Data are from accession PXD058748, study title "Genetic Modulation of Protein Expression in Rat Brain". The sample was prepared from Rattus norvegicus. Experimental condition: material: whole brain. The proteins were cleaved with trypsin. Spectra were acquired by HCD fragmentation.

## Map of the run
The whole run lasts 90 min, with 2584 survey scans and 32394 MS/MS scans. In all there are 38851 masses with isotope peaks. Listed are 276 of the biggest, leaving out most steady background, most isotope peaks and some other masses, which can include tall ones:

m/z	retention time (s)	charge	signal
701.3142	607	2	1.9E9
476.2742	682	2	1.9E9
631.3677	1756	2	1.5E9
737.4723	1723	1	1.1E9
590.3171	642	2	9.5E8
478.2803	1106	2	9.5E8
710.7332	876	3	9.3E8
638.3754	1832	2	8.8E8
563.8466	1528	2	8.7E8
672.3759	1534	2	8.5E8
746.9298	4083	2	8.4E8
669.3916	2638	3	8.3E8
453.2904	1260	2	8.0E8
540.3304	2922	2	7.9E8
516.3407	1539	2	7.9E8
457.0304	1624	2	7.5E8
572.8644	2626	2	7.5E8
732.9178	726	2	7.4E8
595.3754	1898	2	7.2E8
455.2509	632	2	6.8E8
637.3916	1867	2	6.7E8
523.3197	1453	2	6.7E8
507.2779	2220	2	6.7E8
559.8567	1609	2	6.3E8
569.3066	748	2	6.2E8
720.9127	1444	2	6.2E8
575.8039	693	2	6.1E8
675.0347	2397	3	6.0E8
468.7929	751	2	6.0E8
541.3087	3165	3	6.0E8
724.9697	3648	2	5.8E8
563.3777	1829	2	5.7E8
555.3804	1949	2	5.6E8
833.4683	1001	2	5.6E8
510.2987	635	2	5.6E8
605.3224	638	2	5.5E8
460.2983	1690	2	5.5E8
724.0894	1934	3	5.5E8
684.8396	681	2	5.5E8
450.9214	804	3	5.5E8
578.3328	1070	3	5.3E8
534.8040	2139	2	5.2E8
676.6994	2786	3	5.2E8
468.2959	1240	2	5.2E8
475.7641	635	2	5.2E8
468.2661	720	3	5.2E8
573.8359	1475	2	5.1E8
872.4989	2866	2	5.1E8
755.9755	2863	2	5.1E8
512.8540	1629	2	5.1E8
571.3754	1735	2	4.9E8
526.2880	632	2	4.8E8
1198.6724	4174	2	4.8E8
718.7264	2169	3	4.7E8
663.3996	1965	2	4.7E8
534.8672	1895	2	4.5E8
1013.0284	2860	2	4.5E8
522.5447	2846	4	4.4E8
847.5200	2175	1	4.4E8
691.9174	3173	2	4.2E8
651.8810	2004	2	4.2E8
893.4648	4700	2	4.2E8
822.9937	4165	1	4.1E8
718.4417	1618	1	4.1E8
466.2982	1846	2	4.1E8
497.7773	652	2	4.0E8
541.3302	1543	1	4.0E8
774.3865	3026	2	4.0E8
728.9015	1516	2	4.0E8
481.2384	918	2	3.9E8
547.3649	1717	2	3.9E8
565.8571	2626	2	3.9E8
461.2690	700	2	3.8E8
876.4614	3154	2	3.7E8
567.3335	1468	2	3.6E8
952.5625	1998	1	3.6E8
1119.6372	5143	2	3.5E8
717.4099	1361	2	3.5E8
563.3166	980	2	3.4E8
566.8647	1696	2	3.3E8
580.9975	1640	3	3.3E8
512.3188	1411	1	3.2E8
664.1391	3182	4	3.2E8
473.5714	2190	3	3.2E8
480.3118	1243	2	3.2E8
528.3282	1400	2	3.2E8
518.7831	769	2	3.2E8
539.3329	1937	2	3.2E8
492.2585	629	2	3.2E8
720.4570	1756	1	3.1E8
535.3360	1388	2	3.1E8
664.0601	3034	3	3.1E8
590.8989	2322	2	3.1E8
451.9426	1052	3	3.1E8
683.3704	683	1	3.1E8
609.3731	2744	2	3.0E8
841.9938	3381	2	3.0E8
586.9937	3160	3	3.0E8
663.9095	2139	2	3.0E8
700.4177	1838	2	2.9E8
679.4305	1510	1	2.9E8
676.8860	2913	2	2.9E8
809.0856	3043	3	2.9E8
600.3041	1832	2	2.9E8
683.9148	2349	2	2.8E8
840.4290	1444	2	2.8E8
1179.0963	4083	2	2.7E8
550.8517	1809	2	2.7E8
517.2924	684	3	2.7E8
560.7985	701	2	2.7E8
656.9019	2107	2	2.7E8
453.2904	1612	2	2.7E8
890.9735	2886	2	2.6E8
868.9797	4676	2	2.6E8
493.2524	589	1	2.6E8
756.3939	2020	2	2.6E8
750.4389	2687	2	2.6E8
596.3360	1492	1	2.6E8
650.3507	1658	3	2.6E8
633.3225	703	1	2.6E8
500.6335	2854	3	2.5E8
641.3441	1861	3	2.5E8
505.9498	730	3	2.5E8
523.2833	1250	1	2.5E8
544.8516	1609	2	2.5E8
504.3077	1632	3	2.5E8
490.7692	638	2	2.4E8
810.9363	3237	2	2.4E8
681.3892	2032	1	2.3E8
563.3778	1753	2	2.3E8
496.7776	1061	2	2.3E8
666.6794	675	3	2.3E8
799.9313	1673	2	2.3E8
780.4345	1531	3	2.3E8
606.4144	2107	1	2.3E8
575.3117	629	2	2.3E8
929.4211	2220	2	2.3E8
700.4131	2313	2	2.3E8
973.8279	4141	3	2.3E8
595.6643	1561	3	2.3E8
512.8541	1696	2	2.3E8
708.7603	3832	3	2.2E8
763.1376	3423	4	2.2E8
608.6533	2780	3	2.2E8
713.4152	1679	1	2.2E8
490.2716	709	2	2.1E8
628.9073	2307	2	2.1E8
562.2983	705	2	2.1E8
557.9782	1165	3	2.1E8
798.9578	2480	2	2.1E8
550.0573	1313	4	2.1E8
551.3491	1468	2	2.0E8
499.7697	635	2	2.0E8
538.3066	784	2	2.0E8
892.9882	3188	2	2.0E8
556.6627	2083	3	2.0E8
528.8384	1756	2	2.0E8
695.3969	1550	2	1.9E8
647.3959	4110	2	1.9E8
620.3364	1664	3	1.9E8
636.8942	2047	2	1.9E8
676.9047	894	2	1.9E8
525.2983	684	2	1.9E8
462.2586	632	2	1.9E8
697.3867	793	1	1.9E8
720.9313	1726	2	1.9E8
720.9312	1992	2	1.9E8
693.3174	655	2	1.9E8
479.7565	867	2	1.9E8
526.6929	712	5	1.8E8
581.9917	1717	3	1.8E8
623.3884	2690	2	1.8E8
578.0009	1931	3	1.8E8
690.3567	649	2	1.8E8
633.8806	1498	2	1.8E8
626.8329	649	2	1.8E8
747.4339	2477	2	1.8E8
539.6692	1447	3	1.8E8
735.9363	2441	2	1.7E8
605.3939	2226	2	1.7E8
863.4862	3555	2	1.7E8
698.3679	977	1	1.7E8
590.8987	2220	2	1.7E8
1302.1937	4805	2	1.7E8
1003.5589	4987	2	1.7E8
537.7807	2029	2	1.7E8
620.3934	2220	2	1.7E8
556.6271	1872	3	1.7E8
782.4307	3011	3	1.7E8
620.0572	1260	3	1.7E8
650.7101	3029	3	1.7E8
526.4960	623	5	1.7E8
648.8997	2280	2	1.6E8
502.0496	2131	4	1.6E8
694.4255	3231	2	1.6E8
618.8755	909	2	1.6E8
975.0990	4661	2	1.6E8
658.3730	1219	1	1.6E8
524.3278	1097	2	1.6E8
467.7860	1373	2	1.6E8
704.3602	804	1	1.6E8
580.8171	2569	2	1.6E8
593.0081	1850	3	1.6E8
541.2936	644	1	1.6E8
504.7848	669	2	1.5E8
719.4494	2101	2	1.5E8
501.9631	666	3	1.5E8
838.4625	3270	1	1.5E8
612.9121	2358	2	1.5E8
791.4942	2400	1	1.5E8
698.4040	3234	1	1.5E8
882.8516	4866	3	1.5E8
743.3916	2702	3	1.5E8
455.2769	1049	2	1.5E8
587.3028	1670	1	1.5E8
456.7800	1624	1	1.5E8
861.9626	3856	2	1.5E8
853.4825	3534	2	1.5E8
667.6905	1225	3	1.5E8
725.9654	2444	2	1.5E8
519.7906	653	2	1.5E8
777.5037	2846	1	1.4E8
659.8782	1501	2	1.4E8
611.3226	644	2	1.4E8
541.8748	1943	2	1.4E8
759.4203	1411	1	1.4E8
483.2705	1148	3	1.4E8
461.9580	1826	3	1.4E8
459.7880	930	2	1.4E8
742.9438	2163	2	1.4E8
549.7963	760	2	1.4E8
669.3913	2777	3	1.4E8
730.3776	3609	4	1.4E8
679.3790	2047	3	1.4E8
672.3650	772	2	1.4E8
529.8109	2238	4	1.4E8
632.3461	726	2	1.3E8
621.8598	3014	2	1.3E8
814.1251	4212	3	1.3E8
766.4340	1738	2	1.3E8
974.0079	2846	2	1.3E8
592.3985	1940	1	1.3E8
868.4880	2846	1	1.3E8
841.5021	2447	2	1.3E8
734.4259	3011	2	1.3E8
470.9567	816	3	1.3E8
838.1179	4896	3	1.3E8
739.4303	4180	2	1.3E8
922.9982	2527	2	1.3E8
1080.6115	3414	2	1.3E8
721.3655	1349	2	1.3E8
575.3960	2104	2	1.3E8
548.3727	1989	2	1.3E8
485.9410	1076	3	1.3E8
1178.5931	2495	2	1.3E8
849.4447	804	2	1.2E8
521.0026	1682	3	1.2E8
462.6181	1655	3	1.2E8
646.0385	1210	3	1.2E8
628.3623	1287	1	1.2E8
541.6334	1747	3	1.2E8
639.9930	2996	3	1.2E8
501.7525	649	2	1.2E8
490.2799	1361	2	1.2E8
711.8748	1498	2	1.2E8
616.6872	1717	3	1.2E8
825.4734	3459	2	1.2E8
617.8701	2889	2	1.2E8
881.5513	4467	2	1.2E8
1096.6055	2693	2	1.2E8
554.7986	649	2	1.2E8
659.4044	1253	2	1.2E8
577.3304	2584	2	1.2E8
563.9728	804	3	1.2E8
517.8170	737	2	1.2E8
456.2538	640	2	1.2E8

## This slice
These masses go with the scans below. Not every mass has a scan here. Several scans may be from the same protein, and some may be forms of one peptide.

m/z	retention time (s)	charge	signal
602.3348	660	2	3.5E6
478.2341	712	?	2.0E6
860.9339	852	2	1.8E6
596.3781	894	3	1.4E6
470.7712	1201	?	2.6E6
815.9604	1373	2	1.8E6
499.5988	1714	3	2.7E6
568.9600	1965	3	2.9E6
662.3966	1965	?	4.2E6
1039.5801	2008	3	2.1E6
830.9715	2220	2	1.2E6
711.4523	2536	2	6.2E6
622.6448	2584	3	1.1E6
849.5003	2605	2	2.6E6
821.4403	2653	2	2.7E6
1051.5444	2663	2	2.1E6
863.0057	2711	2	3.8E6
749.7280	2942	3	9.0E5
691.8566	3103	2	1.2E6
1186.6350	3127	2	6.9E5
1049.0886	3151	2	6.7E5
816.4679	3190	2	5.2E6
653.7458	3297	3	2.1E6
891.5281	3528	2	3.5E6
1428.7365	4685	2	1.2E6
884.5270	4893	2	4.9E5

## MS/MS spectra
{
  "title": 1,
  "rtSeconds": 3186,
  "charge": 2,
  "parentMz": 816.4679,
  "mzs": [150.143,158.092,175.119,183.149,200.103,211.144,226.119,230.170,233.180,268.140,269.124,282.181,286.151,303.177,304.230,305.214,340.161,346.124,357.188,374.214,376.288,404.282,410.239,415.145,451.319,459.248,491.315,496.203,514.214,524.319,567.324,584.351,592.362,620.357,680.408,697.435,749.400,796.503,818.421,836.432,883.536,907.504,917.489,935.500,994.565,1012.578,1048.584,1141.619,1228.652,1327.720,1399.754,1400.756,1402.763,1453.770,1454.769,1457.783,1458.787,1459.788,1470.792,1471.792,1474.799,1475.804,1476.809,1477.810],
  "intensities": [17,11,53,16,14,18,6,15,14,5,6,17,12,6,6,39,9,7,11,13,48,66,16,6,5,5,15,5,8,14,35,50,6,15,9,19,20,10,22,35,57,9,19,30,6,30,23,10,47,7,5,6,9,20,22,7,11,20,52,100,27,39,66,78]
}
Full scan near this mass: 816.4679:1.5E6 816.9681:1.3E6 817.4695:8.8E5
Matched peaks: 175.119 (y(1)); 303.177 (y(2)); 374.214 (y(3)); 584.351 (y(5)); 697.435 (y(6)); 796.503 (y(7)); 883.536 (y(8)); 1012.578 (y(9)); 1141.619 (y(10)); 1228.652 (y(11)); 404.282 (b(1)); 491.315 (b(2)); 620.357 (b(3)); 749.400 (b(4)); 836.432 (b(5)); 935.500 (b(6)); 1048.584 (b(7)); 158.092 (y(1)-NH3); 286.151 (y(2)-NH3); 357.188 (y(3)-NH3); 567.324 (y(5)-NH3); 680.408 (y(6)-NH3); 994.565 (y(9)-H2O); 818.421 (b(5)-H2O); 917.489 (b(6)-H2O); 376.288 (a(1)); 592.362 (a(3)); 907.504 (a(6)); 183.149 (int. LP-CO); 200.103 (int. AQ); 211.144 (int. LP); 282.181 (int. PLA); 346.124 (int. SEE); 410.239 (int. PLAQ); 305.214 (tag ion)
Peptide call: (tmtpro)-VSEESVLPLAQR
ID confidence: confident
Next best: none
From: Apoptotic chromatin condensation inducer in the nucleus (Acin1, E9PST5)

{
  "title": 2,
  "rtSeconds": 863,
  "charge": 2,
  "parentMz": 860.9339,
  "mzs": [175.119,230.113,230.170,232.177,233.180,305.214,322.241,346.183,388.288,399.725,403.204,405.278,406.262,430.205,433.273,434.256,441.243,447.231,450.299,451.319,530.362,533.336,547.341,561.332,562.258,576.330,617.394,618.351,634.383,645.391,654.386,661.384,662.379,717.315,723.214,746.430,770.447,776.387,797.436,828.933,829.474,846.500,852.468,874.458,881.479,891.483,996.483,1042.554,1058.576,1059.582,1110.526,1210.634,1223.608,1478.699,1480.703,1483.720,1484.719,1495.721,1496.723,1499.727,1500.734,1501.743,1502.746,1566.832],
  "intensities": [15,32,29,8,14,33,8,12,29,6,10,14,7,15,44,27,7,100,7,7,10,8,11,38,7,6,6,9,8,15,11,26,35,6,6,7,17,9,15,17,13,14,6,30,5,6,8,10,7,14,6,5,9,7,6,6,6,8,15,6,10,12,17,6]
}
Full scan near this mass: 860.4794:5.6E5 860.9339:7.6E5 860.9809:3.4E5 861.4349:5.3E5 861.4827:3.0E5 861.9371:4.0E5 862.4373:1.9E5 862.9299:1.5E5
Matched peaks: 175.119 (y(1)); 346.183 (y(3)); 447.231 (y(4)); 562.258 (y(5)); 776.387 (y(7)); 434.256 (b(1)); 547.341 (b(2)); 661.384 (b(3)); 430.205 (y(4)-NH3); 996.483 (y(9)-CH4SO); 1110.526 (y(10)-CH4SO); 1223.608 (y(11)-CH4SO); 881.479 (b(5)-CH4SO); 1210.634 (b(8)-CH4SO); 406.262 (a(1)); 828.933 (p-CH4SO++); 305.214 (tag ion)
Peptide call: (tmtpro)-ELNHM(ox)LTDTGNR
ID confidence: confident
Next best: none
From: Protein S100-A16 (S100a16, A6J6N9)

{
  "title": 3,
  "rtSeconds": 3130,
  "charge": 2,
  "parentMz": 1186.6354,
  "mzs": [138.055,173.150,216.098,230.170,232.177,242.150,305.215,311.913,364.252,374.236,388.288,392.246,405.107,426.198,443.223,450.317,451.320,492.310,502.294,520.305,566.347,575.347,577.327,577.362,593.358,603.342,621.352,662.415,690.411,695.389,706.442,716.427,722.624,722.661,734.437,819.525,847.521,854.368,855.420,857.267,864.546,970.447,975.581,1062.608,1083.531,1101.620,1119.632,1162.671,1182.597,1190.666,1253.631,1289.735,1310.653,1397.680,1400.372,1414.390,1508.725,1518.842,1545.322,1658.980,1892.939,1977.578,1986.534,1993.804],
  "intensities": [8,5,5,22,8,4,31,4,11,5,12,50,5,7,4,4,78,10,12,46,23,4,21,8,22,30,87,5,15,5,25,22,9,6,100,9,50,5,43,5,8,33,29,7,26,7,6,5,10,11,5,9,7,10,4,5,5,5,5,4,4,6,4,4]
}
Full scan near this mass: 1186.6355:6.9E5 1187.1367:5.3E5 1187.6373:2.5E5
Matched peaks: 451.320 (y(1)); 566.347 (y(2)); 695.389 (y(3)); 855.420 (y(4)); 970.447 (y(5)); 1083.531 (y(6)); 1182.597 (y(7)); 1253.631 (y(8)); 1310.653 (y(9)); 1397.680 (y(10)); 392.246 (b(1)); 520.305 (b(2)); 621.352 (b(3)); 734.437 (b(4)); 847.521 (b(5)); 975.581 (b(6)); 1062.608 (b(7)); 1119.632 (b(8)); 1190.666 (b(9)); 1289.735 (b(10)); 1508.725 (y(11)-NH3); 502.294 (b(2)-H2O); 603.342 (b(3)-H2O); 716.427 (b(4)-H2O); 1101.620 (b(8)-H2O); 364.252 (a(1)); 492.310 (a(2)); 593.358 (a(3)); 706.442 (a(4)); 819.525 (a(5)); 1162.671 (a(9)); 216.098 (int. QS); 242.150 (int. IQ); 405.107 (int. DC(cam)E); 305.215 (tag ion)
Peptide call: (tmtpro)-SQTIIQSGAVIDC(cam)EDK(tmtpro)
ID confidence: confident
Next best: none
From: Ankyrin repeat domain 28 (Ankrd28, A0A8I6APS9)

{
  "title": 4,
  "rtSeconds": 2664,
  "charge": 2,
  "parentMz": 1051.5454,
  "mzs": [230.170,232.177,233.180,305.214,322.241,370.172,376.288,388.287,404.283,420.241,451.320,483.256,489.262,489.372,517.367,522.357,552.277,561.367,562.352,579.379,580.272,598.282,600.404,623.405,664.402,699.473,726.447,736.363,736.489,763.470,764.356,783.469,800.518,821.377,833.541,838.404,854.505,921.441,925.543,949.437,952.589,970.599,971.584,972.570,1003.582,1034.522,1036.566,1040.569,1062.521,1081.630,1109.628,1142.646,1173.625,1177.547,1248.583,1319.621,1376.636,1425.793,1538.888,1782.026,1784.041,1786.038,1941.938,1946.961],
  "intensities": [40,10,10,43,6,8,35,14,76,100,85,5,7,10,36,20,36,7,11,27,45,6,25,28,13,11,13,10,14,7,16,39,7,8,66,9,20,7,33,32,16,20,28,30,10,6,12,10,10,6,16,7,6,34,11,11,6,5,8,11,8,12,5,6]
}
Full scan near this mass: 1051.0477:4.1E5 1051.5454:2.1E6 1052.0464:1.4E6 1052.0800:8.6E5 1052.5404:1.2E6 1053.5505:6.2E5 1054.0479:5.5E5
Matched peaks: 451.320 (y(1)); 579.379 (y(2)); 726.447 (y(3)); 783.469 (y(4)); 854.505 (y(5)); 925.543 (y(6)); 1040.569 (y(7)); 420.241 (b(1)); 580.272 (b(2)); 764.356 (b(4)); 821.377 (b(5)); 949.437 (b(6)); 1062.521 (b(7)); 1177.547 (b(8)); 1248.583 (b(9)); 1319.621 (b(10)); 1376.636 (b(11)); 561.367 (y(2)-H2O); 562.352 (y(2)-NH3); 552.277 (a(2)); 736.363 (a(4)); 921.441 (a(6)); 1034.522 (a(7)); 370.172 (int. PSGQ); 483.256 (int. PSGQL); 598.282 (int. PSGQLD); 305.214 (tag ion)
Peptide call: (tmtpro)-DC(cam)PSGQLDAAGFQK(tmtpro)
ID confidence: confident
Next best: none
From: Neuronal calcium sensor 1 (Ncs1, P62168)

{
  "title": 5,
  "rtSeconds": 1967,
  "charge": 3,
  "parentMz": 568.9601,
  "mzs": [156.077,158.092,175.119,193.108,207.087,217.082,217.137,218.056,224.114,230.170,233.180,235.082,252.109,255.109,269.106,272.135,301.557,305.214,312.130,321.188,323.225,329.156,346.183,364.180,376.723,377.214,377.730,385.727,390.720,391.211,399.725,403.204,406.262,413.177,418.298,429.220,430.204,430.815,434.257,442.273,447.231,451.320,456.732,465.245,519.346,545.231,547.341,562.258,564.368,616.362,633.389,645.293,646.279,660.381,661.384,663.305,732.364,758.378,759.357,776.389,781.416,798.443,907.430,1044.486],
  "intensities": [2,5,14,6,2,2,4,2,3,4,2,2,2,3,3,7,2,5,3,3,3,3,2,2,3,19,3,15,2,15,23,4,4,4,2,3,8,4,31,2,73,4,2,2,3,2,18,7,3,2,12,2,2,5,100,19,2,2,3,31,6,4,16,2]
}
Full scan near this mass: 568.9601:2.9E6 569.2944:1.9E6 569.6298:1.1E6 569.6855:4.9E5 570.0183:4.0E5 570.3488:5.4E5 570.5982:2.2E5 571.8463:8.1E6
Against scan 2, this peptide measures about 15.99 Da lighter. The peaks in common include that scan's b(1), b(2), b(3), y(1), y(3), y(4), y(5) and y(7).
Matched peaks: 175.119 (y(1)); 346.183 (y(3)); 447.231 (y(4)); 562.258 (y(5)); 663.305 (y(6)); 776.389 (y(7)); 907.430 (y(8)); 1044.486 (y(9)); 434.257 (b(1)); 547.341 (b(2)); 661.384 (b(3)); 798.443 (b(4)); 399.725 (b(4)++); 465.245 (b(5)++); 158.092 (y(1)-NH3); 272.135 (y(2)-NH3); 329.156 (y(3)-NH3); 429.220 (y(4)-H2O); 430.204 (y(4)-NH3); 545.231 (y(5)-NH3); 645.293 (y(6)-H2O); 646.279 (y(6)-NH3); 758.378 (y(7)-H2O); 759.357 (y(7)-NH3); 781.416 (b(4)-NH3); 390.720 (b(4)-H2O++); 391.211 (b(4)-NH3++); 456.732 (b(5)-NH3++); 406.262 (a(1)); 519.346 (a(2)); 633.389 (a(3)); 217.082 (int. TD); 224.114 (int. NH-CO); 252.109 (int. NH); 269.106 (int. HM); 305.214 (tag ion)
Peptide call: (tmtpro)-ELNHMLTDTGNR
ID confidence: confident
Next best: none
From: Protein S100-A16 (S100a16, A6J6N9)

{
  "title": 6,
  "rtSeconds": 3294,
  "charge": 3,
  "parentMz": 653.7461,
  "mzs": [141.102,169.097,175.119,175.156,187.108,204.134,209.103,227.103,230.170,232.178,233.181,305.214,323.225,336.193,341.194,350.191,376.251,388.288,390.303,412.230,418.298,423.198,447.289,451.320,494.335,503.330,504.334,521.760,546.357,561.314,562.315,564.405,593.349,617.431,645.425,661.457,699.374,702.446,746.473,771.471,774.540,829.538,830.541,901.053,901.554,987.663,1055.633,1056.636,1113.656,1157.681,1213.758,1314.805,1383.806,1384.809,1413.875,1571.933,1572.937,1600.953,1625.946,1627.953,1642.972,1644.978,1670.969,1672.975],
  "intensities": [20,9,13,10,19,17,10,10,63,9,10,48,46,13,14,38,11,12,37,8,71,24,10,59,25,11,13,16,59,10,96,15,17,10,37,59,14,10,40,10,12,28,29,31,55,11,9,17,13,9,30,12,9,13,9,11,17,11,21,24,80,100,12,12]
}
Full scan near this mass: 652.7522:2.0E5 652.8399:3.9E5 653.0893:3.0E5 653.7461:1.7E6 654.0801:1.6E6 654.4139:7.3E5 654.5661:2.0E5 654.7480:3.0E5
Matched peaks: 451.320 (y(1)); 564.405 (y(2)); 661.457 (y(3)); 774.540 (y(4)); 987.663 (y(6)); 494.335 (y(6)++); 1213.758 (y(8)); 1314.805 (y(9)); 1413.875 (y(10)); 771.471 (y(11)++); 418.298 (b(1)); 546.357 (b(2)); 645.425 (b(3)); 746.473 (b(4)); 593.349 (b(8)++); 390.303 (a(1)); 617.431 (a(3)); 305.214 (tag ion)
Peptide call: (tmtpro)-LQVTPEGRIPLK(tmtpro)
ID confidence: confident
Next best: none
From: 1-phosphatidylinositol 4,5-bisphosphate phosphodiesterase beta-1 (Plcb1, P10687)

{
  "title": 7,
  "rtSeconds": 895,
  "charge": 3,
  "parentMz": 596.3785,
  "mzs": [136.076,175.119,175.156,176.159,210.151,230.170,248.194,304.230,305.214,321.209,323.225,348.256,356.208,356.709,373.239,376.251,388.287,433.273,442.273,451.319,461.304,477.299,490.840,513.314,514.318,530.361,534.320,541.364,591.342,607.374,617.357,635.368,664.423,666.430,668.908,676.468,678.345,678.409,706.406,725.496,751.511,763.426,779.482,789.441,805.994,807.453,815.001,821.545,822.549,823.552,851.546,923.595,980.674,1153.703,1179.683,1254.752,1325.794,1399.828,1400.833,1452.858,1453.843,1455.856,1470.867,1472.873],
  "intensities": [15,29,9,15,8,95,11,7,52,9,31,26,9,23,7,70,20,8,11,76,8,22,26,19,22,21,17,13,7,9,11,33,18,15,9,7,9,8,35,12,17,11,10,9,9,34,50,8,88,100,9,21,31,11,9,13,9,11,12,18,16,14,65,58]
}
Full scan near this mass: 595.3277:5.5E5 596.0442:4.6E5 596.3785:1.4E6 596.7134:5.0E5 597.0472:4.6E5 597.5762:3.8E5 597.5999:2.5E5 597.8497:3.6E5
Matched peaks: 451.319 (y(1)); 980.674 (y(3)); 490.840 (y(3)++); 541.364 (y(4)++); 376.251 (b(1)); 477.299 (b(2)); 534.320 (b(3)); 635.368 (b(4)); 706.406 (b(5)); 807.453 (b(6)); 668.908 (b(8)++); 617.357 (b(4)-H2O); 789.441 (b(6)-H2O); 348.256 (a(1)); 607.374 (a(4)); 678.409 (a(5)); 305.214 (tag ion)
Peptide call: (tmtpro)-ATGTATPK(tmtpro)K(tmtpro)
ID confidence: confident
Next best: none
From: Histone H1.4 (H1-4, P15865)

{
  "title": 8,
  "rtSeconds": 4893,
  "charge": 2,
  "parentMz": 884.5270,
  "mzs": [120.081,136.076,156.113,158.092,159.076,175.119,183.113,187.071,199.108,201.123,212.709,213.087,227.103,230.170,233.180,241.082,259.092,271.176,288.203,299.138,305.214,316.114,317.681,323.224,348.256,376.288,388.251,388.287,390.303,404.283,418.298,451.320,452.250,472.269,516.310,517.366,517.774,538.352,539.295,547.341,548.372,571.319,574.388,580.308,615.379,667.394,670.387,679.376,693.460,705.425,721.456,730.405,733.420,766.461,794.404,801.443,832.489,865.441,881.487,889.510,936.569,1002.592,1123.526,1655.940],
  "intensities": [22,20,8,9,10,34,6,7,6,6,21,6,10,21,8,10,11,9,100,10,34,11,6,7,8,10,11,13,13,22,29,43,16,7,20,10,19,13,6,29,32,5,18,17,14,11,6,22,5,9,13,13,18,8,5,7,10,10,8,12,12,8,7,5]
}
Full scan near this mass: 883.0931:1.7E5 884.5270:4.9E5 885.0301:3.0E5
Matched peaks: 451.320 (y(1)); 538.352 (y(2)); 667.394 (y(3)); 766.461 (y(4)); 936.569 (y(6)); 418.298 (b(1)); 547.341 (b(2)); 733.420 (b(3)); 832.489 (b(4)); 889.510 (b(5)); 1002.592 (b(6)); 390.303 (a(1)); 705.425 (a(3)); 305.214 (tag ion)
Peptide call: (tmtpro)-LEWVGLVESK(tmtpro)
ID confidence: confident
Next best: none
From: Poly(A) polymerase (Papola, A0A8I6A6U9)

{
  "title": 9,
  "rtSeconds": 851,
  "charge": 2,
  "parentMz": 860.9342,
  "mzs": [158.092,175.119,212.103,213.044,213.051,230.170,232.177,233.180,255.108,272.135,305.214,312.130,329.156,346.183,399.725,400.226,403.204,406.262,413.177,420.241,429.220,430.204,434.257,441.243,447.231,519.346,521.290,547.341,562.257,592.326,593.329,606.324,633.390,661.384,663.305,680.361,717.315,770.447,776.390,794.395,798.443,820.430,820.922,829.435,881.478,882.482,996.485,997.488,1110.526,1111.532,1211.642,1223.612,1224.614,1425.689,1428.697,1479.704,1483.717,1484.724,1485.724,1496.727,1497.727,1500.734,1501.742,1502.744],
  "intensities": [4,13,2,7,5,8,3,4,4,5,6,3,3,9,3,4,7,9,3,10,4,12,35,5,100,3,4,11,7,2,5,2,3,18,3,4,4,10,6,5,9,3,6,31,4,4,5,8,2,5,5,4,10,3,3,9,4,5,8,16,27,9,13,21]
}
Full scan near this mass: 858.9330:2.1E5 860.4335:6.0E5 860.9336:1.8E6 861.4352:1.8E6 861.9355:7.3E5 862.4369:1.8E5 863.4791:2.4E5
Same precursor as scan 2 and at about the same time. The peaks in common include scan 2's b(1), b(2), b(3), y(1), y(3), y(4), y(5) and y(7).
Matched peaks: 175.119 (y(1)); 346.183 (y(3)); 447.231 (y(4)); 562.257 (y(5)); 663.305 (y(6)); 776.390 (y(7)); 434.257 (b(1)); 547.341 (b(2)); 661.384 (b(3)); 798.443 (b(4)); 158.092 (y(1)-NH3); 272.135 (y(2)-NH3); 329.156 (y(3)-NH3); 429.220 (y(4)-H2O); 430.204 (y(4)-NH3); 996.485 (y(9)-CH4SO); 1110.526 (y(10)-CH4SO); 1223.612 (y(11)-CH4SO); 881.478 (b(5)-CH4SO); 406.262 (a(1)); 519.346 (a(2)); 633.390 (a(3)); 770.447 (a(4)); 305.214 (tag ion); 882.482 (b(5)-CH4SO 13C)
Peptide call: (tmtpro)-ELNHM(ox)LTDTGNR
ID confidence: confident
Next best: none
From: Protein S100-A16 (S100a16, A6J6N9)

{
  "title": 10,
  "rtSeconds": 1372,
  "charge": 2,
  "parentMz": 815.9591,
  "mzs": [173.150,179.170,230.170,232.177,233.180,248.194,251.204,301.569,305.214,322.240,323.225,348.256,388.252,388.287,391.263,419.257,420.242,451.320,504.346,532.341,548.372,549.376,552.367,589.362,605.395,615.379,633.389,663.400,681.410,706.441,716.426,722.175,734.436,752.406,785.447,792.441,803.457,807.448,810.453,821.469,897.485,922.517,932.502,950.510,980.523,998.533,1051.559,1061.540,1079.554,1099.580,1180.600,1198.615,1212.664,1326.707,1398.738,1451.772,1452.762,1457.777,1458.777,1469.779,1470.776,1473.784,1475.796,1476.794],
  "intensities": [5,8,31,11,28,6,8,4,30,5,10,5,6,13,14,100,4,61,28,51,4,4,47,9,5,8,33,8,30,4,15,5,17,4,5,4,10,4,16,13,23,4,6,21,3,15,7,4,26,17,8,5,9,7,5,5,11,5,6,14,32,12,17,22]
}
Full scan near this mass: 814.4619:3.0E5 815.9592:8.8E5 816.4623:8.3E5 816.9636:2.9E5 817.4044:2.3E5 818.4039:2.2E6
Matched peaks: 451.320 (y(1)); 552.367 (y(2)); 681.410 (y(3)); 810.453 (y(4)); 897.485 (y(5)); 998.533 (y(6)); 1099.580 (y(7)); 1212.664 (y(8)); 419.257 (b(1)); 532.341 (b(2)); 633.389 (b(3)); 734.436 (b(4)); 821.469 (b(5)); 950.510 (b(6)); 1079.554 (b(7)); 1180.600 (b(8)); 663.400 (y(3)-H2O); 792.441 (y(4)-H2O); 980.523 (y(6)-H2O); 615.379 (b(3)-H2O); 716.426 (b(4)-H2O); 803.457 (b(5)-H2O); 932.502 (b(6)-H2O); 1061.540 (b(7)-H2O); 391.263 (a(1)); 504.346 (a(2)); 605.395 (a(3)); 706.441 (a(4)); 922.517 (a(6)); 1051.559 (a(7)); 807.448 (p-NH3++); 305.214 (tag ion)
Peptide call: (tmtpro)-NLTTSEETK(tmtpro)
ID confidence: confident
Next best: none
From: Homeobox protein cut-like 1 (Cux1, P53565)

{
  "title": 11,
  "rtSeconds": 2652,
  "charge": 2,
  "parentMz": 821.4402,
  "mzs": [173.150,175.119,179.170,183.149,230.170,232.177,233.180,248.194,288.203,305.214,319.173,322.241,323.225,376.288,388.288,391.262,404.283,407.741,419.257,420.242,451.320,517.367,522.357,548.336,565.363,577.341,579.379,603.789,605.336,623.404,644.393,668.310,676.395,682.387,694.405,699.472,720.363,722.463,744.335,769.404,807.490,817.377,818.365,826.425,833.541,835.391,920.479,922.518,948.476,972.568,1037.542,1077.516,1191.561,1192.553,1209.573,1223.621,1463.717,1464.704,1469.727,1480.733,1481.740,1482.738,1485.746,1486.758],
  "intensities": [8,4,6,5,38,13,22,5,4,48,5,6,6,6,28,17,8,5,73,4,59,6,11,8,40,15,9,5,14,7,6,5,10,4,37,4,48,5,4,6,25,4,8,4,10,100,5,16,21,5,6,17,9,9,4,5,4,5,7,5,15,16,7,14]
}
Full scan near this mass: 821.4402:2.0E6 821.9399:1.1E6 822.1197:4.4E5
Matched peaks: 451.320 (y(1)); 565.363 (y(2)); 694.405 (y(3)); 807.490 (y(4)); 922.518 (y(5)); 1037.542 (y(6)); 1223.621 (y(7)); 419.257 (b(1)); 605.336 (b(2)); 720.363 (b(3)); 835.391 (b(4)); 948.476 (b(5)); 1077.516 (b(6)); 1191.561 (b(7)); 548.336 (y(2)-NH3); 676.395 (y(3)-H2O); 817.377 (b(4)-H2O); 818.365 (b(4)-NH3); 391.262 (a(1)); 577.341 (a(2)); 920.479 (a(5)); 305.214 (tag ion)
Peptide call: (tmtpro)-NWDDIENK(tmtpro)
ID confidence: confident
Next best: none
From: Centrosomal protein 170 (Cep170, A0A0G2K315)

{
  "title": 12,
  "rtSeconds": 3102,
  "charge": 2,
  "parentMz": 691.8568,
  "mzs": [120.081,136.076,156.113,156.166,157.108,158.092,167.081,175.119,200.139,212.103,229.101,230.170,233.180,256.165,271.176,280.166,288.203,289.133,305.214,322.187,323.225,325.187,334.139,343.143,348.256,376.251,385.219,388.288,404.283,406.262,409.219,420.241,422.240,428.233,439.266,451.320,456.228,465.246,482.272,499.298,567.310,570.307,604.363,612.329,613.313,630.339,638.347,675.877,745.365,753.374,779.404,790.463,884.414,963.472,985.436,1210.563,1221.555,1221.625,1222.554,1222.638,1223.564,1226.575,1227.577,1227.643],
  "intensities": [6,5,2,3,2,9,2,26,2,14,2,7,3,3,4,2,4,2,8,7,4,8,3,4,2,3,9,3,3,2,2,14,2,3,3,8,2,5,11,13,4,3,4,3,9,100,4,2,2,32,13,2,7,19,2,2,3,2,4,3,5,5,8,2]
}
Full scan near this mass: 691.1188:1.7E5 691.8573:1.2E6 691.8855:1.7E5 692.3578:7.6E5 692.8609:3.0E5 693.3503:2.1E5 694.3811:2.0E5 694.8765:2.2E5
Matched peaks: 175.119 (y(1)); 288.203 (y(2)); 499.298 (y(4)); 630.339 (y(5)); 745.365 (y(6)); 963.472 (y(8)); 420.241 (b(1)); 567.310 (b(2)); 638.347 (b(3)); 753.374 (b(4)); 884.414 (b(5)); 157.108 (y(1)-H2O); 158.092 (y(1)-NH3); 271.176 (y(2)-NH3); 385.219 (y(3)-NH3); 482.272 (y(4)-NH3); 613.313 (y(5)-NH3); 212.103 (int. PN); 229.101 (int. MP); 325.187 (int. PNL); 334.139 (int. FAD); 343.143 (int. MPN); 456.228 (int. MPNL); 120.081 (F immonium); 305.214 (tag ion)
Peptide call: (tmtpro)-DFADMPNLR
ID confidence: confident
Next best: none
From: Mimecan (Ogn, A0ABK0M5J2)

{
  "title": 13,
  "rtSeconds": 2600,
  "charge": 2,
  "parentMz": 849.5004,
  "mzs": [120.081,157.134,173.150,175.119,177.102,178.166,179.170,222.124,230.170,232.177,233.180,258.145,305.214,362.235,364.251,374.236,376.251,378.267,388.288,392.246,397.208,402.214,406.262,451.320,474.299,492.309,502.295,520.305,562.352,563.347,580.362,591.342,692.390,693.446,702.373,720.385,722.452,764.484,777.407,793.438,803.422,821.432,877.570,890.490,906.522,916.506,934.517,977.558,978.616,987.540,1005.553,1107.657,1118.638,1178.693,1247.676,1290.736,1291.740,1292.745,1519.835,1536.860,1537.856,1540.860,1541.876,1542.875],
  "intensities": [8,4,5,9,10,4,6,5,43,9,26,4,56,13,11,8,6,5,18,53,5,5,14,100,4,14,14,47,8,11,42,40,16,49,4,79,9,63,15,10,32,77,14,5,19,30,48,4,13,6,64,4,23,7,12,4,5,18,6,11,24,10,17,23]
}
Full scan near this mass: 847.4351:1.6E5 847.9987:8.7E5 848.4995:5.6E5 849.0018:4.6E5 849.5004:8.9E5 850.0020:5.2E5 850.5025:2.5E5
Matched peaks: 451.320 (y(1)); 580.362 (y(2)); 693.446 (y(3)); 764.484 (y(4)); 877.570 (y(5)); 978.616 (y(6)); 1107.657 (y(7)); 1178.693 (y(8)); 392.246 (b(1)); 520.305 (b(2)); 591.342 (b(3)); 720.385 (b(4)); 821.432 (b(5)); 934.517 (b(6)); 1005.553 (b(7)); 1118.638 (b(8)); 1247.676 (b(9)); 562.352 (y(2)-H2O); 502.295 (b(2)-H2O); 702.373 (b(4)-H2O); 803.422 (b(5)-H2O); 916.506 (b(6)-H2O); 987.540 (b(7)-H2O); 364.251 (a(1)); 492.309 (a(2)); 563.347 (a(3)); 692.390 (a(4)); 793.438 (a(5)); 906.522 (a(6)); 977.558 (a(7)); 305.214 (tag ion)
Peptide call: (tmtpro)-SQAETIALEK(tmtpro)
ID confidence: confident
Next best: none
From: Homeobox protein cut-like 1 (Cux1, P53565)

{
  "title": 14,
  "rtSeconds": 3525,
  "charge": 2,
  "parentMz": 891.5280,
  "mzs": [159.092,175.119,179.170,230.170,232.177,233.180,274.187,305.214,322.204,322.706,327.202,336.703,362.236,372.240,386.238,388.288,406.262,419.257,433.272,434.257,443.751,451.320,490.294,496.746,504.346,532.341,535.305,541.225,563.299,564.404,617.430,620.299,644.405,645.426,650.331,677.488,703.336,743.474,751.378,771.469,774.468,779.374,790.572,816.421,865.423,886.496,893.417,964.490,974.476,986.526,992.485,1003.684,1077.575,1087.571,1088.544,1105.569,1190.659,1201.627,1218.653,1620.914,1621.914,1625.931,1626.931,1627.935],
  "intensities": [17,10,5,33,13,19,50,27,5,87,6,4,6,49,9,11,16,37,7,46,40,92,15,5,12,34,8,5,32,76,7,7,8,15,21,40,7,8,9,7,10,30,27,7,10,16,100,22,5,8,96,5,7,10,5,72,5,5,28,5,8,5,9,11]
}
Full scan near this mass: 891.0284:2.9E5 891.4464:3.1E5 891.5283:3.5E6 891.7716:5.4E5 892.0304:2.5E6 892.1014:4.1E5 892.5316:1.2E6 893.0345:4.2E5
Matched peaks: 451.320 (y(1)); 564.404 (y(2)); 677.488 (y(3)); 790.572 (y(4)); 1003.684 (y(6)); 434.257 (b(1)); 563.299 (b(2)); 650.331 (b(3)); 779.374 (b(4)); 893.417 (b(5)); 992.485 (b(6)); 1105.569 (b(7)); 1218.653 (b(8)); 974.476 (b(6)-H2O); 1088.544 (b(7)-NH3); 1201.627 (b(8)-NH3); 406.262 (a(1)); 535.305 (a(2)); 751.378 (a(4)); 865.423 (a(5)); 964.490 (a(6)); 1077.575 (a(7)); 1190.659 (a(8)); 327.202 (int. NVL); 305.214 (tag ion)
Peptide call: (tmtpro)-EESENVLILK(tmtpro)
ID confidence: confident
Next best: none
From: a variant or close relative of Protein phosphatase 3 catalytic subunit alpha (Ppp3ca, P63329)

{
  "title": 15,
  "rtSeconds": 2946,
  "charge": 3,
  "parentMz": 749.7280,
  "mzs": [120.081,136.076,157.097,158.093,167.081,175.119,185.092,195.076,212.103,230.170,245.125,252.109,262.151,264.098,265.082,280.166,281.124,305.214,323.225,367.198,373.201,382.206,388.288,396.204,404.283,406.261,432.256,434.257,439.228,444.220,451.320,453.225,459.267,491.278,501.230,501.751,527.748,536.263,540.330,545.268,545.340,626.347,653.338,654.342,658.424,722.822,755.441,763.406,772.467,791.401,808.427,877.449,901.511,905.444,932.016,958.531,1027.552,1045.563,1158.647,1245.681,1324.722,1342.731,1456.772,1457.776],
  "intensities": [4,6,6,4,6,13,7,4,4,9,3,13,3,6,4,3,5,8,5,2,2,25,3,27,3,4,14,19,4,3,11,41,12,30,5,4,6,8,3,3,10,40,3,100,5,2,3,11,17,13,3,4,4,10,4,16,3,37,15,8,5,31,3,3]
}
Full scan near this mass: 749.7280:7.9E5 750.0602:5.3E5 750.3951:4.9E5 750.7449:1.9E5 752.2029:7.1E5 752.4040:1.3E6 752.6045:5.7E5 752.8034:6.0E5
Matched peaks: 175.119 (y(1)); 262.151 (y(2)); 432.256 (y(4)); 545.340 (y(5)); 658.424 (y(6)); 772.467 (y(7)); 901.511 (y(8)); 958.531 (y(9)); 1045.563 (y(10)); 1158.647 (y(11)); 1245.681 (y(12)); 1342.731 (y(13)); 1456.772 (y(14)); 434.257 (b(1)); 491.278 (b(2)); 654.342 (b(3)); 791.401 (b(4)); 396.204 (b(4)++); 905.444 (b(5)); 453.225 (b(5)++); 501.751 (b(6)++); 545.268 (b(7)++); 158.093 (y(1)-NH3); 245.125 (y(2)-NH3); 755.441 (y(7)-NH3); 1027.552 (y(10)-H2O); 1324.722 (y(13)-H2O); 444.220 (b(5)-H2O++); 536.263 (b(7)-H2O++); 406.261 (a(1)); 626.347 (a(3)); 763.406 (a(4)); 877.449 (a(5)); 157.097 (int. PS-CO); 167.081 (int. PS-H2O); 185.092 (int. PS); 212.103 (int. NP); 252.109 (int. HN); 136.076 (Y immonium); 305.214 (tag ion); 1457.776 (y(14) 13C)
Peptide call: (tmtpro)-EGYHNPSISGENLIGLSR
ID confidence: confident
Next best: none
From: General transcription factor 3C polypeptide 5 (Gtf3c5, A1L1K6)

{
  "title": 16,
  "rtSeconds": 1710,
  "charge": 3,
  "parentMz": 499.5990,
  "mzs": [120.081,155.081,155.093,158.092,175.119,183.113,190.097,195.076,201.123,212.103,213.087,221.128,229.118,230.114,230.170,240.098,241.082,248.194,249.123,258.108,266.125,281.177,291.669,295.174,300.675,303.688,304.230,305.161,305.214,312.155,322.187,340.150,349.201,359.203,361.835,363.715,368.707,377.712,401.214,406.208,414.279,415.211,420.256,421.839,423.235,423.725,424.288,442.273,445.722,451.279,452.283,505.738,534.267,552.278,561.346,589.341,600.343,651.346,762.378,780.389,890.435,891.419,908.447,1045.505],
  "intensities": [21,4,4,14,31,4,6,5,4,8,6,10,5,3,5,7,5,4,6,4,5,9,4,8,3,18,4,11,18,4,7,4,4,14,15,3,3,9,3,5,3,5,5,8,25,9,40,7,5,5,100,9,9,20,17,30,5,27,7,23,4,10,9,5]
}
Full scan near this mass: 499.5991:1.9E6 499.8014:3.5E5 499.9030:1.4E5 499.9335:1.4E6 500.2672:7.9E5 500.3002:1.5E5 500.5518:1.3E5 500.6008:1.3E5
Matched peaks: 175.119 (y(1)); 322.187 (y(2)); 423.235 (y(3)); 552.278 (y(4)); 651.346 (y(5)); 780.389 (y(6)); 908.447 (y(7)); 1045.505 (y(8)); 452.283 (b(1)); 589.341 (b(2)); 295.174 (b(2)++); 359.203 (b(3)++); 423.725 (b(4)++); 158.092 (y(1)-NH3); 305.161 (y(2)-NH3); 406.208 (y(3)-NH3); 534.267 (y(4)-H2O); 762.378 (y(6)-H2O); 890.435 (y(7)-H2O); 891.419 (y(7)-NH3); 445.722 (y(7)-H2O++); 415.211 (b(4)-NH3++); 424.288 (a(1)); 561.346 (a(2)); 201.123 (int. EV-CO); 221.128 (int. TF-CO); 229.118 (int. EV); 230.114 (int. QE-CO); 240.098 (int. QE-H2O); 249.123 (int. TF); 258.108 (int. QE); 266.125 (int. HQ); 120.081 (F immonium); 305.214 (tag ion)
Peptide call: (tmtpro)-FHQEVETFR
ID confidence: confident
Next best: none
From: Islet cell autoantigen 1 (Ica1, Q63054)

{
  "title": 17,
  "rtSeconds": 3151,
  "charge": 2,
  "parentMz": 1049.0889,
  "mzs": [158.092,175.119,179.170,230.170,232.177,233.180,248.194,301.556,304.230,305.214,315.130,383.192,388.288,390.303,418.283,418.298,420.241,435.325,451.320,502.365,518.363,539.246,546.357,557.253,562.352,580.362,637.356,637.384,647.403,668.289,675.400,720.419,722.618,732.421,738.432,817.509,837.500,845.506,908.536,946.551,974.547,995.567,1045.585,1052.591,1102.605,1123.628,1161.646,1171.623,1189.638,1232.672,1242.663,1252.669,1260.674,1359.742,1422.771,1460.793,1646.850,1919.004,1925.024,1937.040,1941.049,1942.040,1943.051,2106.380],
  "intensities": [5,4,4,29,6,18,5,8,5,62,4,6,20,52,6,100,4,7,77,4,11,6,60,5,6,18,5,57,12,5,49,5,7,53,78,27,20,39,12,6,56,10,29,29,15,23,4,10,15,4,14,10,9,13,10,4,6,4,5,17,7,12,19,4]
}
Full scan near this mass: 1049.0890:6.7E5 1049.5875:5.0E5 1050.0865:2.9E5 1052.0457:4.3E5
Matched peaks: 451.320 (y(1)); 580.362 (y(2)); 637.384 (y(3)); 738.432 (y(4)); 837.500 (y(5)); 908.536 (y(6)); 995.567 (y(7)); 1052.591 (y(8)); 1123.628 (y(9)); 1252.669 (y(10)); 1422.771 (y(12)); 418.298 (b(1)); 546.357 (b(2)); 675.400 (b(3)); 732.421 (b(4)); 845.506 (b(5)); 974.547 (b(6)); 1045.585 (b(7)); 1102.605 (b(8)); 1189.638 (b(9)); 1260.674 (b(10)); 1359.742 (b(11)); 1460.793 (b(12)); 1646.850 (b(14)); 562.352 (y(2)-H2O); 720.419 (y(4)-H2O); 1171.623 (b(9)-H2O); 1242.663 (b(10)-H2O); 390.303 (a(1)); 518.363 (a(2)); 647.403 (a(3)); 817.509 (a(5)); 946.551 (a(6)); 1161.646 (a(9)); 315.130 (int. QEG); 305.214 (tag ion)
Peptide call: (tmtpro)-LQEGLEAGSAVTGEK(tmtpro)
ID confidence: confident
Next best: none
From: Mediator of RNA polymerase II transcription subunit 24 (Med24, Q4V8B3)

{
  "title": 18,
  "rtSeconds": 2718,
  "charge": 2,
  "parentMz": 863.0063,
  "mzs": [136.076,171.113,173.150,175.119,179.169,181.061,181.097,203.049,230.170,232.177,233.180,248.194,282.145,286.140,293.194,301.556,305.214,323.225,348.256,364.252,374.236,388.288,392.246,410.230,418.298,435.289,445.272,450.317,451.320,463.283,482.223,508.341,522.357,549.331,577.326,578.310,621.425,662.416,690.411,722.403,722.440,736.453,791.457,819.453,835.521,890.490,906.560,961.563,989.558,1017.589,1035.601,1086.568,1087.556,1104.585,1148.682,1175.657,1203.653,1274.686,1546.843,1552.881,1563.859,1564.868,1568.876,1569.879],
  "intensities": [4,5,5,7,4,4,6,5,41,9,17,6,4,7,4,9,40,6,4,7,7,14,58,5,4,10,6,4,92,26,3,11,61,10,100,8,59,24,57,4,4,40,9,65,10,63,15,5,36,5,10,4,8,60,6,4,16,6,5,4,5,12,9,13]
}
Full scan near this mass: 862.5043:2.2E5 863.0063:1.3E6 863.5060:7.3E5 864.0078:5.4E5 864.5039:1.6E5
Matched peaks: 451.320 (y(1)); 522.357 (y(2)); 621.425 (y(3)); 736.453 (y(4)); 835.521 (y(5)); 906.560 (y(6)); 1035.601 (y(7)); 1148.682 (y(8)); 392.246 (b(1)); 463.283 (b(2)); 577.326 (b(3)); 690.411 (b(4)); 819.453 (b(5)); 890.490 (b(6)); 989.558 (b(7)); 1104.585 (b(8)); 1203.653 (b(9)); 1274.686 (b(10)); 1017.589 (y(7)-H2O); 445.272 (b(2)-H2O); 1086.568 (b(8)-H2O); 1087.556 (b(8)-NH3); 364.252 (a(1)); 435.289 (a(2)); 549.331 (a(3)); 662.416 (a(4)); 791.457 (a(5)); 961.563 (a(7)); 1175.657 (a(9)); 171.113 (int. AV); 286.140 (int. AVD); 305.214 (tag ion)
Peptide call: (tmtpro)-SANIEAVDVAK(tmtpro)
ID confidence: confident
Next best: none
From: Glycine cleavage system P protein (Gldc, A0A8I6AWV3)

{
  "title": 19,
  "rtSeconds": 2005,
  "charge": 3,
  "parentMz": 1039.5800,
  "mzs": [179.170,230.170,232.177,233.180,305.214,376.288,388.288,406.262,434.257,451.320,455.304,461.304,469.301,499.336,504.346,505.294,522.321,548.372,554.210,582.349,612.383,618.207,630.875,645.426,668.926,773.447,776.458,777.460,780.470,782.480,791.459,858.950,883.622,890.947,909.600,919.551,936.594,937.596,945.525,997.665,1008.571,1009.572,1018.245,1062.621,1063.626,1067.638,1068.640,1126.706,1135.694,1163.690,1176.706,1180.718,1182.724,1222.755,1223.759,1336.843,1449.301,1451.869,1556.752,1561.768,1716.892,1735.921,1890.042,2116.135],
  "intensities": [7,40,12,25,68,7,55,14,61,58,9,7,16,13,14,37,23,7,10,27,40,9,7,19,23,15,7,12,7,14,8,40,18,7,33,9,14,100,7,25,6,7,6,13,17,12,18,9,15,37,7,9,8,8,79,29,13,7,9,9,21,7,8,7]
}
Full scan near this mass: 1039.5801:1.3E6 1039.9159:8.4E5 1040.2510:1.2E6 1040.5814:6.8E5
Matched peaks: 451.320 (y(1)); 883.622 (y(2)); 997.665 (y(3)); 499.336 (y(3)++); 1126.706 (y(4)); 1223.759 (y(5)); 612.383 (y(5)++); 1336.843 (y(6)); 668.926 (y(6)++); 1451.869 (y(7)); 434.257 (b(1)); 505.294 (b(2)); 937.596 (b(3)); 469.301 (b(3)++); 1163.690 (b(5)); 582.349 (b(5)++); 630.875 (b(6)++); 890.947 (b(10)++); 1890.042 (y(11)-CH4SO); 2116.135 (y(13)-CH4SO); 1716.892 (b(10)-CH4SO); 406.262 (a(1)); 909.600 (a(3)); 1135.694 (a(5)); 1018.245 (p-CH4SO+++); 504.346 (int. AK(tmtpro)); 618.207 (int. PM(ox)EED); 773.447 (int. PENK(tmtpro)); 305.214 (tag ion)
Peptide call: (tmtpro)-EAK(tmtpro)PEPM(ox)EEDLPENK(tmtpro)K(tmtpro)
ID confidence: confident
Next best: none
From: Stress-induced-phosphoprotein 1 (Stip1, O35814)

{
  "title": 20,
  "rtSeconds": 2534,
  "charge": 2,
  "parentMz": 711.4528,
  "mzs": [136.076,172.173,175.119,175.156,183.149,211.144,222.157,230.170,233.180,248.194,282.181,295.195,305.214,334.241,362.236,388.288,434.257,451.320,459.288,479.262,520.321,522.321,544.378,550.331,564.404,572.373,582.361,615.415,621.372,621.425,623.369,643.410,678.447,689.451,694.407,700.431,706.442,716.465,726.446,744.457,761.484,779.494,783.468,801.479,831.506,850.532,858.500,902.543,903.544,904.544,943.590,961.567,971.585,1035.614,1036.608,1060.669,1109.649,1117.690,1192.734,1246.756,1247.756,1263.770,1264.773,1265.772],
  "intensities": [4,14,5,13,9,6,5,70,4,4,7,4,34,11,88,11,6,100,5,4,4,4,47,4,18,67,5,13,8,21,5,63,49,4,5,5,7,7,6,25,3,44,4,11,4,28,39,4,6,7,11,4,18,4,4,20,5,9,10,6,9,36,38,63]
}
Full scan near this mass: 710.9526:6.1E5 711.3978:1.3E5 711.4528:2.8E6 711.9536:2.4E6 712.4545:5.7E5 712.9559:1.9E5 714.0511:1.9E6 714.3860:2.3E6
Matched peaks: 451.320 (y(1)); 564.404 (y(2)); 621.425 (y(3)); 678.447 (y(4)); 779.494 (y(5)); 850.532 (y(6)); 1060.669 (y(8)); 362.236 (b(1)); 459.288 (b(2)); 572.373 (b(3)); 643.410 (b(4)); 744.457 (b(5)); 801.479 (b(6)); 858.500 (b(7)); 971.585 (b(8)); 761.484 (y(5)-H2O); 522.321 (y(8)-NH3++); 726.446 (b(5)-H2O); 783.468 (b(6)-H2O); 334.241 (a(1)); 544.378 (a(3)); 615.415 (a(4)); 716.465 (a(5)); 943.590 (a(8)); 183.149 (int. PL-CO); 211.144 (int. PL); 282.181 (int. PLA); 305.214 (tag ion)
Peptide call: (tmtpro)-GPLATGGIK(tmtpro)
ID confidence: confident
Next best: none
From: Coiled-coil domain-containing protein 72 (Tma7b, A0ABK0LYW7)

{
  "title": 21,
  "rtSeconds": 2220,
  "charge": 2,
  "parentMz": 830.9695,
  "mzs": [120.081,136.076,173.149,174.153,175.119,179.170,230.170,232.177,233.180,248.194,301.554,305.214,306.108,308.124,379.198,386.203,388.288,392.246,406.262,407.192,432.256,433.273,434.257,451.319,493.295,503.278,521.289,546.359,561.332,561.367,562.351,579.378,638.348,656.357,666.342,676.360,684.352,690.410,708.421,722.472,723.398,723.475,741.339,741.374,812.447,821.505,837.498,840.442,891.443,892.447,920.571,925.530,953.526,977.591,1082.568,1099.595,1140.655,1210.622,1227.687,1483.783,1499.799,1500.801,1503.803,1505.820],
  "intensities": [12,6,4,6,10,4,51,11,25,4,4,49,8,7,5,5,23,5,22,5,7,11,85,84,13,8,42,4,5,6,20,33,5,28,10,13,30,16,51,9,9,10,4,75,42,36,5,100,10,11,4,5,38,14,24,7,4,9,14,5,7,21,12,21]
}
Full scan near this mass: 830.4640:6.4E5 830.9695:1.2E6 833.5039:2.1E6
Matched peaks: 451.319 (y(1)); 579.378 (y(2)); 708.421 (y(3)); 821.505 (y(4)); 920.571 (y(5)); 977.591 (y(6)); 1140.655 (y(7)); 1227.687 (y(8)); 434.257 (b(1)); 521.289 (b(2)); 684.352 (b(3)); 741.374 (b(4)); 840.442 (b(5)); 953.526 (b(6)); 1082.568 (b(7)); 1210.622 (b(8)); 561.367 (y(2)-H2O); 562.351 (y(2)-NH3); 690.410 (y(3)-H2O); 503.278 (b(2)-H2O); 666.342 (b(3)-H2O); 406.262 (a(1)); 493.295 (a(2)); 656.357 (a(3)); 812.447 (a(5)); 925.530 (a(6)); 308.124 (int. SYG); 407.192 (int. SYGV); 136.076 (Y immonium); 305.214 (tag ion)
Peptide call: (tmtpro)-ESYGVIEQK(tmtpro)
ID confidence: confident
Next best: none
From: Hect domain and RLD 3 (Predicted), isoform CRA_a (Herc3, A6K140)

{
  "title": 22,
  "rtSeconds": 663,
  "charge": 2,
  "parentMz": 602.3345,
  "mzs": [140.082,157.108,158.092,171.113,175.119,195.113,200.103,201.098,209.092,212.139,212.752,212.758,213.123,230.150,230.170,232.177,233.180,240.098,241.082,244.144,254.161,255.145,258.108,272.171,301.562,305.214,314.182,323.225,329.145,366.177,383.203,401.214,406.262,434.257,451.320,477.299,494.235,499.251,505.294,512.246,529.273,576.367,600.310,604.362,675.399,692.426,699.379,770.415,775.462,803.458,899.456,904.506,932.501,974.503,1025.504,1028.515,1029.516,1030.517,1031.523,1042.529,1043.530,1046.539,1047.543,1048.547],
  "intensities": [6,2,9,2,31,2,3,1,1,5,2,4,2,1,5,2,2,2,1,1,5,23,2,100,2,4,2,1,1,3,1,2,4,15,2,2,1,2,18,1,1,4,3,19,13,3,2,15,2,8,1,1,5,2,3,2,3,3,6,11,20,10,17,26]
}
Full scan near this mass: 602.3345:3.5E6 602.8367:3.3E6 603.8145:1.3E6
Matched peaks: 175.119 (y(1)); 272.171 (y(2)); 401.214 (y(3)); 529.273 (y(4)); 600.310 (y(5)); 699.379 (y(6)); 770.415 (y(7)); 434.257 (b(1)); 505.294 (b(2)); 604.362 (b(3)); 675.399 (b(4)); 803.458 (b(5)); 932.501 (b(6)); 157.108 (y(1)-H2O); 158.092 (y(1)-NH3); 254.161 (y(2)-H2O); 255.145 (y(2)-NH3); 383.203 (y(3)-H2O); 512.246 (y(4)-NH3); 406.262 (a(1)); 477.299 (a(2)); 576.367 (a(3)); 775.462 (a(5)); 904.506 (a(6)); 171.113 (int. AV); 200.103 (int. AQ); 240.098 (int. QE-H2O); 258.108 (int. QE); 329.145 (int. AQE); 305.214 (tag ion)
Peptide call: (tmtpro)-EAVAQEPR
ID confidence: confident
Next best: none
From: Islet cell autoantigen 1 (Ica1, Q63054)

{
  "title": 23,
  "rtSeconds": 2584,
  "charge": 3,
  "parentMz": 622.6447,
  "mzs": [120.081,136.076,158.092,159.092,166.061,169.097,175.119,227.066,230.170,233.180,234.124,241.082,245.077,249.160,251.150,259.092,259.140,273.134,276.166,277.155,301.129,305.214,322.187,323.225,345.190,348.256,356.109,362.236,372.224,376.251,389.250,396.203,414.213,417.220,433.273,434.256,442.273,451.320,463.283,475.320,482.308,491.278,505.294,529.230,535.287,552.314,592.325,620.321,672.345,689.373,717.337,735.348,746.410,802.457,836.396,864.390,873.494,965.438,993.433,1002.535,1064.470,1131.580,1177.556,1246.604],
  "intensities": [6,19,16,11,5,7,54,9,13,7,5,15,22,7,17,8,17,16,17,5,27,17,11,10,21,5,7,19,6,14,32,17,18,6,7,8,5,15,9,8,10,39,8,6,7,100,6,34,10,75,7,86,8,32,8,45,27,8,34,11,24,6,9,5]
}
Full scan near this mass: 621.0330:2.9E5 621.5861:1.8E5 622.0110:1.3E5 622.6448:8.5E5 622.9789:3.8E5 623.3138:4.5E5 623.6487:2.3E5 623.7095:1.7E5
Matched peaks: 175.119 (y(1)); 276.166 (y(2)); 389.250 (y(3)); 552.314 (y(4)); 689.373 (y(5)); 345.190 (y(5)++); 802.457 (y(6)); 873.494 (y(7)); 1002.535 (y(8)); 1131.580 (y(9)); 1246.604 (y(10)); 362.236 (b(1)); 491.278 (b(2)); 620.321 (b(3)); 735.348 (b(4)); 864.390 (b(5)); 993.433 (b(6)); 1064.470 (b(7)); 1177.556 (b(8)); 158.092 (y(1)-NH3); 259.140 (y(2)-NH3); 372.224 (y(3)-NH3); 535.287 (y(4)-NH3); 672.345 (y(5)-NH3); 717.337 (b(4)-H2O); 463.283 (a(2)); 592.325 (a(3)); 836.396 (a(5)); 965.438 (a(6)); 227.066 (int. ED-H2O); 241.082 (int. EE-H2O); 245.077 (int. ED); 249.160 (int. YL-CO); 251.150 (int. LH); 259.092 (int. EE); 273.134 (int. HY-CO); 277.155 (int. YL); 301.129 (int. HY); 322.187 (int. ALH); 414.213 (int. LHY); 136.076 (Y immonium); 305.214 (tag ion)
Peptide call: (tmtpro)-GEEDEEALHYLTR
ID confidence: confident
Next best: none
From: Protein SET (Set, Q63945)

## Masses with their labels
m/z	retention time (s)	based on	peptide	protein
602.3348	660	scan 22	(tmtpro)-EAVAQEPR	Ica1
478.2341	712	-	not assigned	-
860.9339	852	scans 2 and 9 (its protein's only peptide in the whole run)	(tmtpro)-ELNHM(ox)LTDTGNR	S100a16 (rests on one peptide)
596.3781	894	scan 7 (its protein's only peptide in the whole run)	(tmtpro)-ATGTATPK(tmtpro)K(tmtpro)	H1-4 (rests on one peptide)
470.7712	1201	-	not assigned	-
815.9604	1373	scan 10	(tmtpro)-NLTTSEETK(tmtpro)	Cux1
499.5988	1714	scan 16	(tmtpro)-FHQEVETFR	Ica1
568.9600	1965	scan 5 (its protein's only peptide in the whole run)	(tmtpro)-ELNHMLTDTGNR	S100a16 (rests on one peptide)
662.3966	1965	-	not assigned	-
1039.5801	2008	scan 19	(tmtpro)-EAK(tmtpro)PEPM(ox)EEDLPENK(tmtpro)K(tmtpro)	Stip1
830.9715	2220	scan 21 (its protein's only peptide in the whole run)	(tmtpro)-ESYGVIEQK(tmtpro)	Herc3 (rests on one peptide)
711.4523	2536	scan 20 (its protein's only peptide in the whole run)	(tmtpro)-GPLATGGIK(tmtpro)	Tma7b (rests on one peptide)
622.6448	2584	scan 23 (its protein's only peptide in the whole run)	(tmtpro)-GEEDEEALHYLTR	Set (rests on one peptide)
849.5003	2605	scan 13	(tmtpro)-SQAETIALEK(tmtpro)	Cux1
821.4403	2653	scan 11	(tmtpro)-NWDDIENK(tmtpro)	Cep170
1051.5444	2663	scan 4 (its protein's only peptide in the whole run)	(tmtpro)-DC(cam)PSGQLDAAGFQK(tmtpro)	Ncs1 (rests on one peptide)
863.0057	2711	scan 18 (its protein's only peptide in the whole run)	(tmtpro)-SANIEAVDVAK(tmtpro)	Gldc (rests on one peptide)
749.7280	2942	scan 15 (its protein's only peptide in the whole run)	(tmtpro)-EGYHNPSISGENLIGLSR	Gtf3c5 (rests on one peptide)
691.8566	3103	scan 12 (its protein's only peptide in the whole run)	(tmtpro)-DFADMPNLR	Ogn (rests on one peptide)
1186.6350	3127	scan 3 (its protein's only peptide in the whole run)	(tmtpro)-SQTIIQSGAVIDC(cam)EDK(tmtpro)	Ankrd28 (rests on one peptide)
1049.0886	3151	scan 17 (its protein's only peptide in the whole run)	(tmtpro)-LQEGLEAGSAVTGEK(tmtpro)	Med24 (rests on one peptide)
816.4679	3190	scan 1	(tmtpro)-VSEESVLPLAQR	Acin1
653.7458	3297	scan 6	(tmtpro)-LQVTPEGRIPLK(tmtpro)	Plcb1
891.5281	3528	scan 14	(tmtpro)-EESENVLILK(tmtpro)	a variant or close relative of Ppp3ca
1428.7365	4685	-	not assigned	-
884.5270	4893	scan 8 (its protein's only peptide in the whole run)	(tmtpro)-LEWVGLVESK(tmtpro)	Papola (rests on one peptide)

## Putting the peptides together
- Scans 10 and 13: 2 peptides of Homeobox protein cut-like 1 (Cux1, P53565). These scans cover residues 166-175 and 821-829 of its 1504 residues.
- Scans 16 and 22: 2 peptides of Islet cell autoantigen 1 (Ica1, Q63054). These scans cover residues 136-144 and 291-298 of its 480 residues.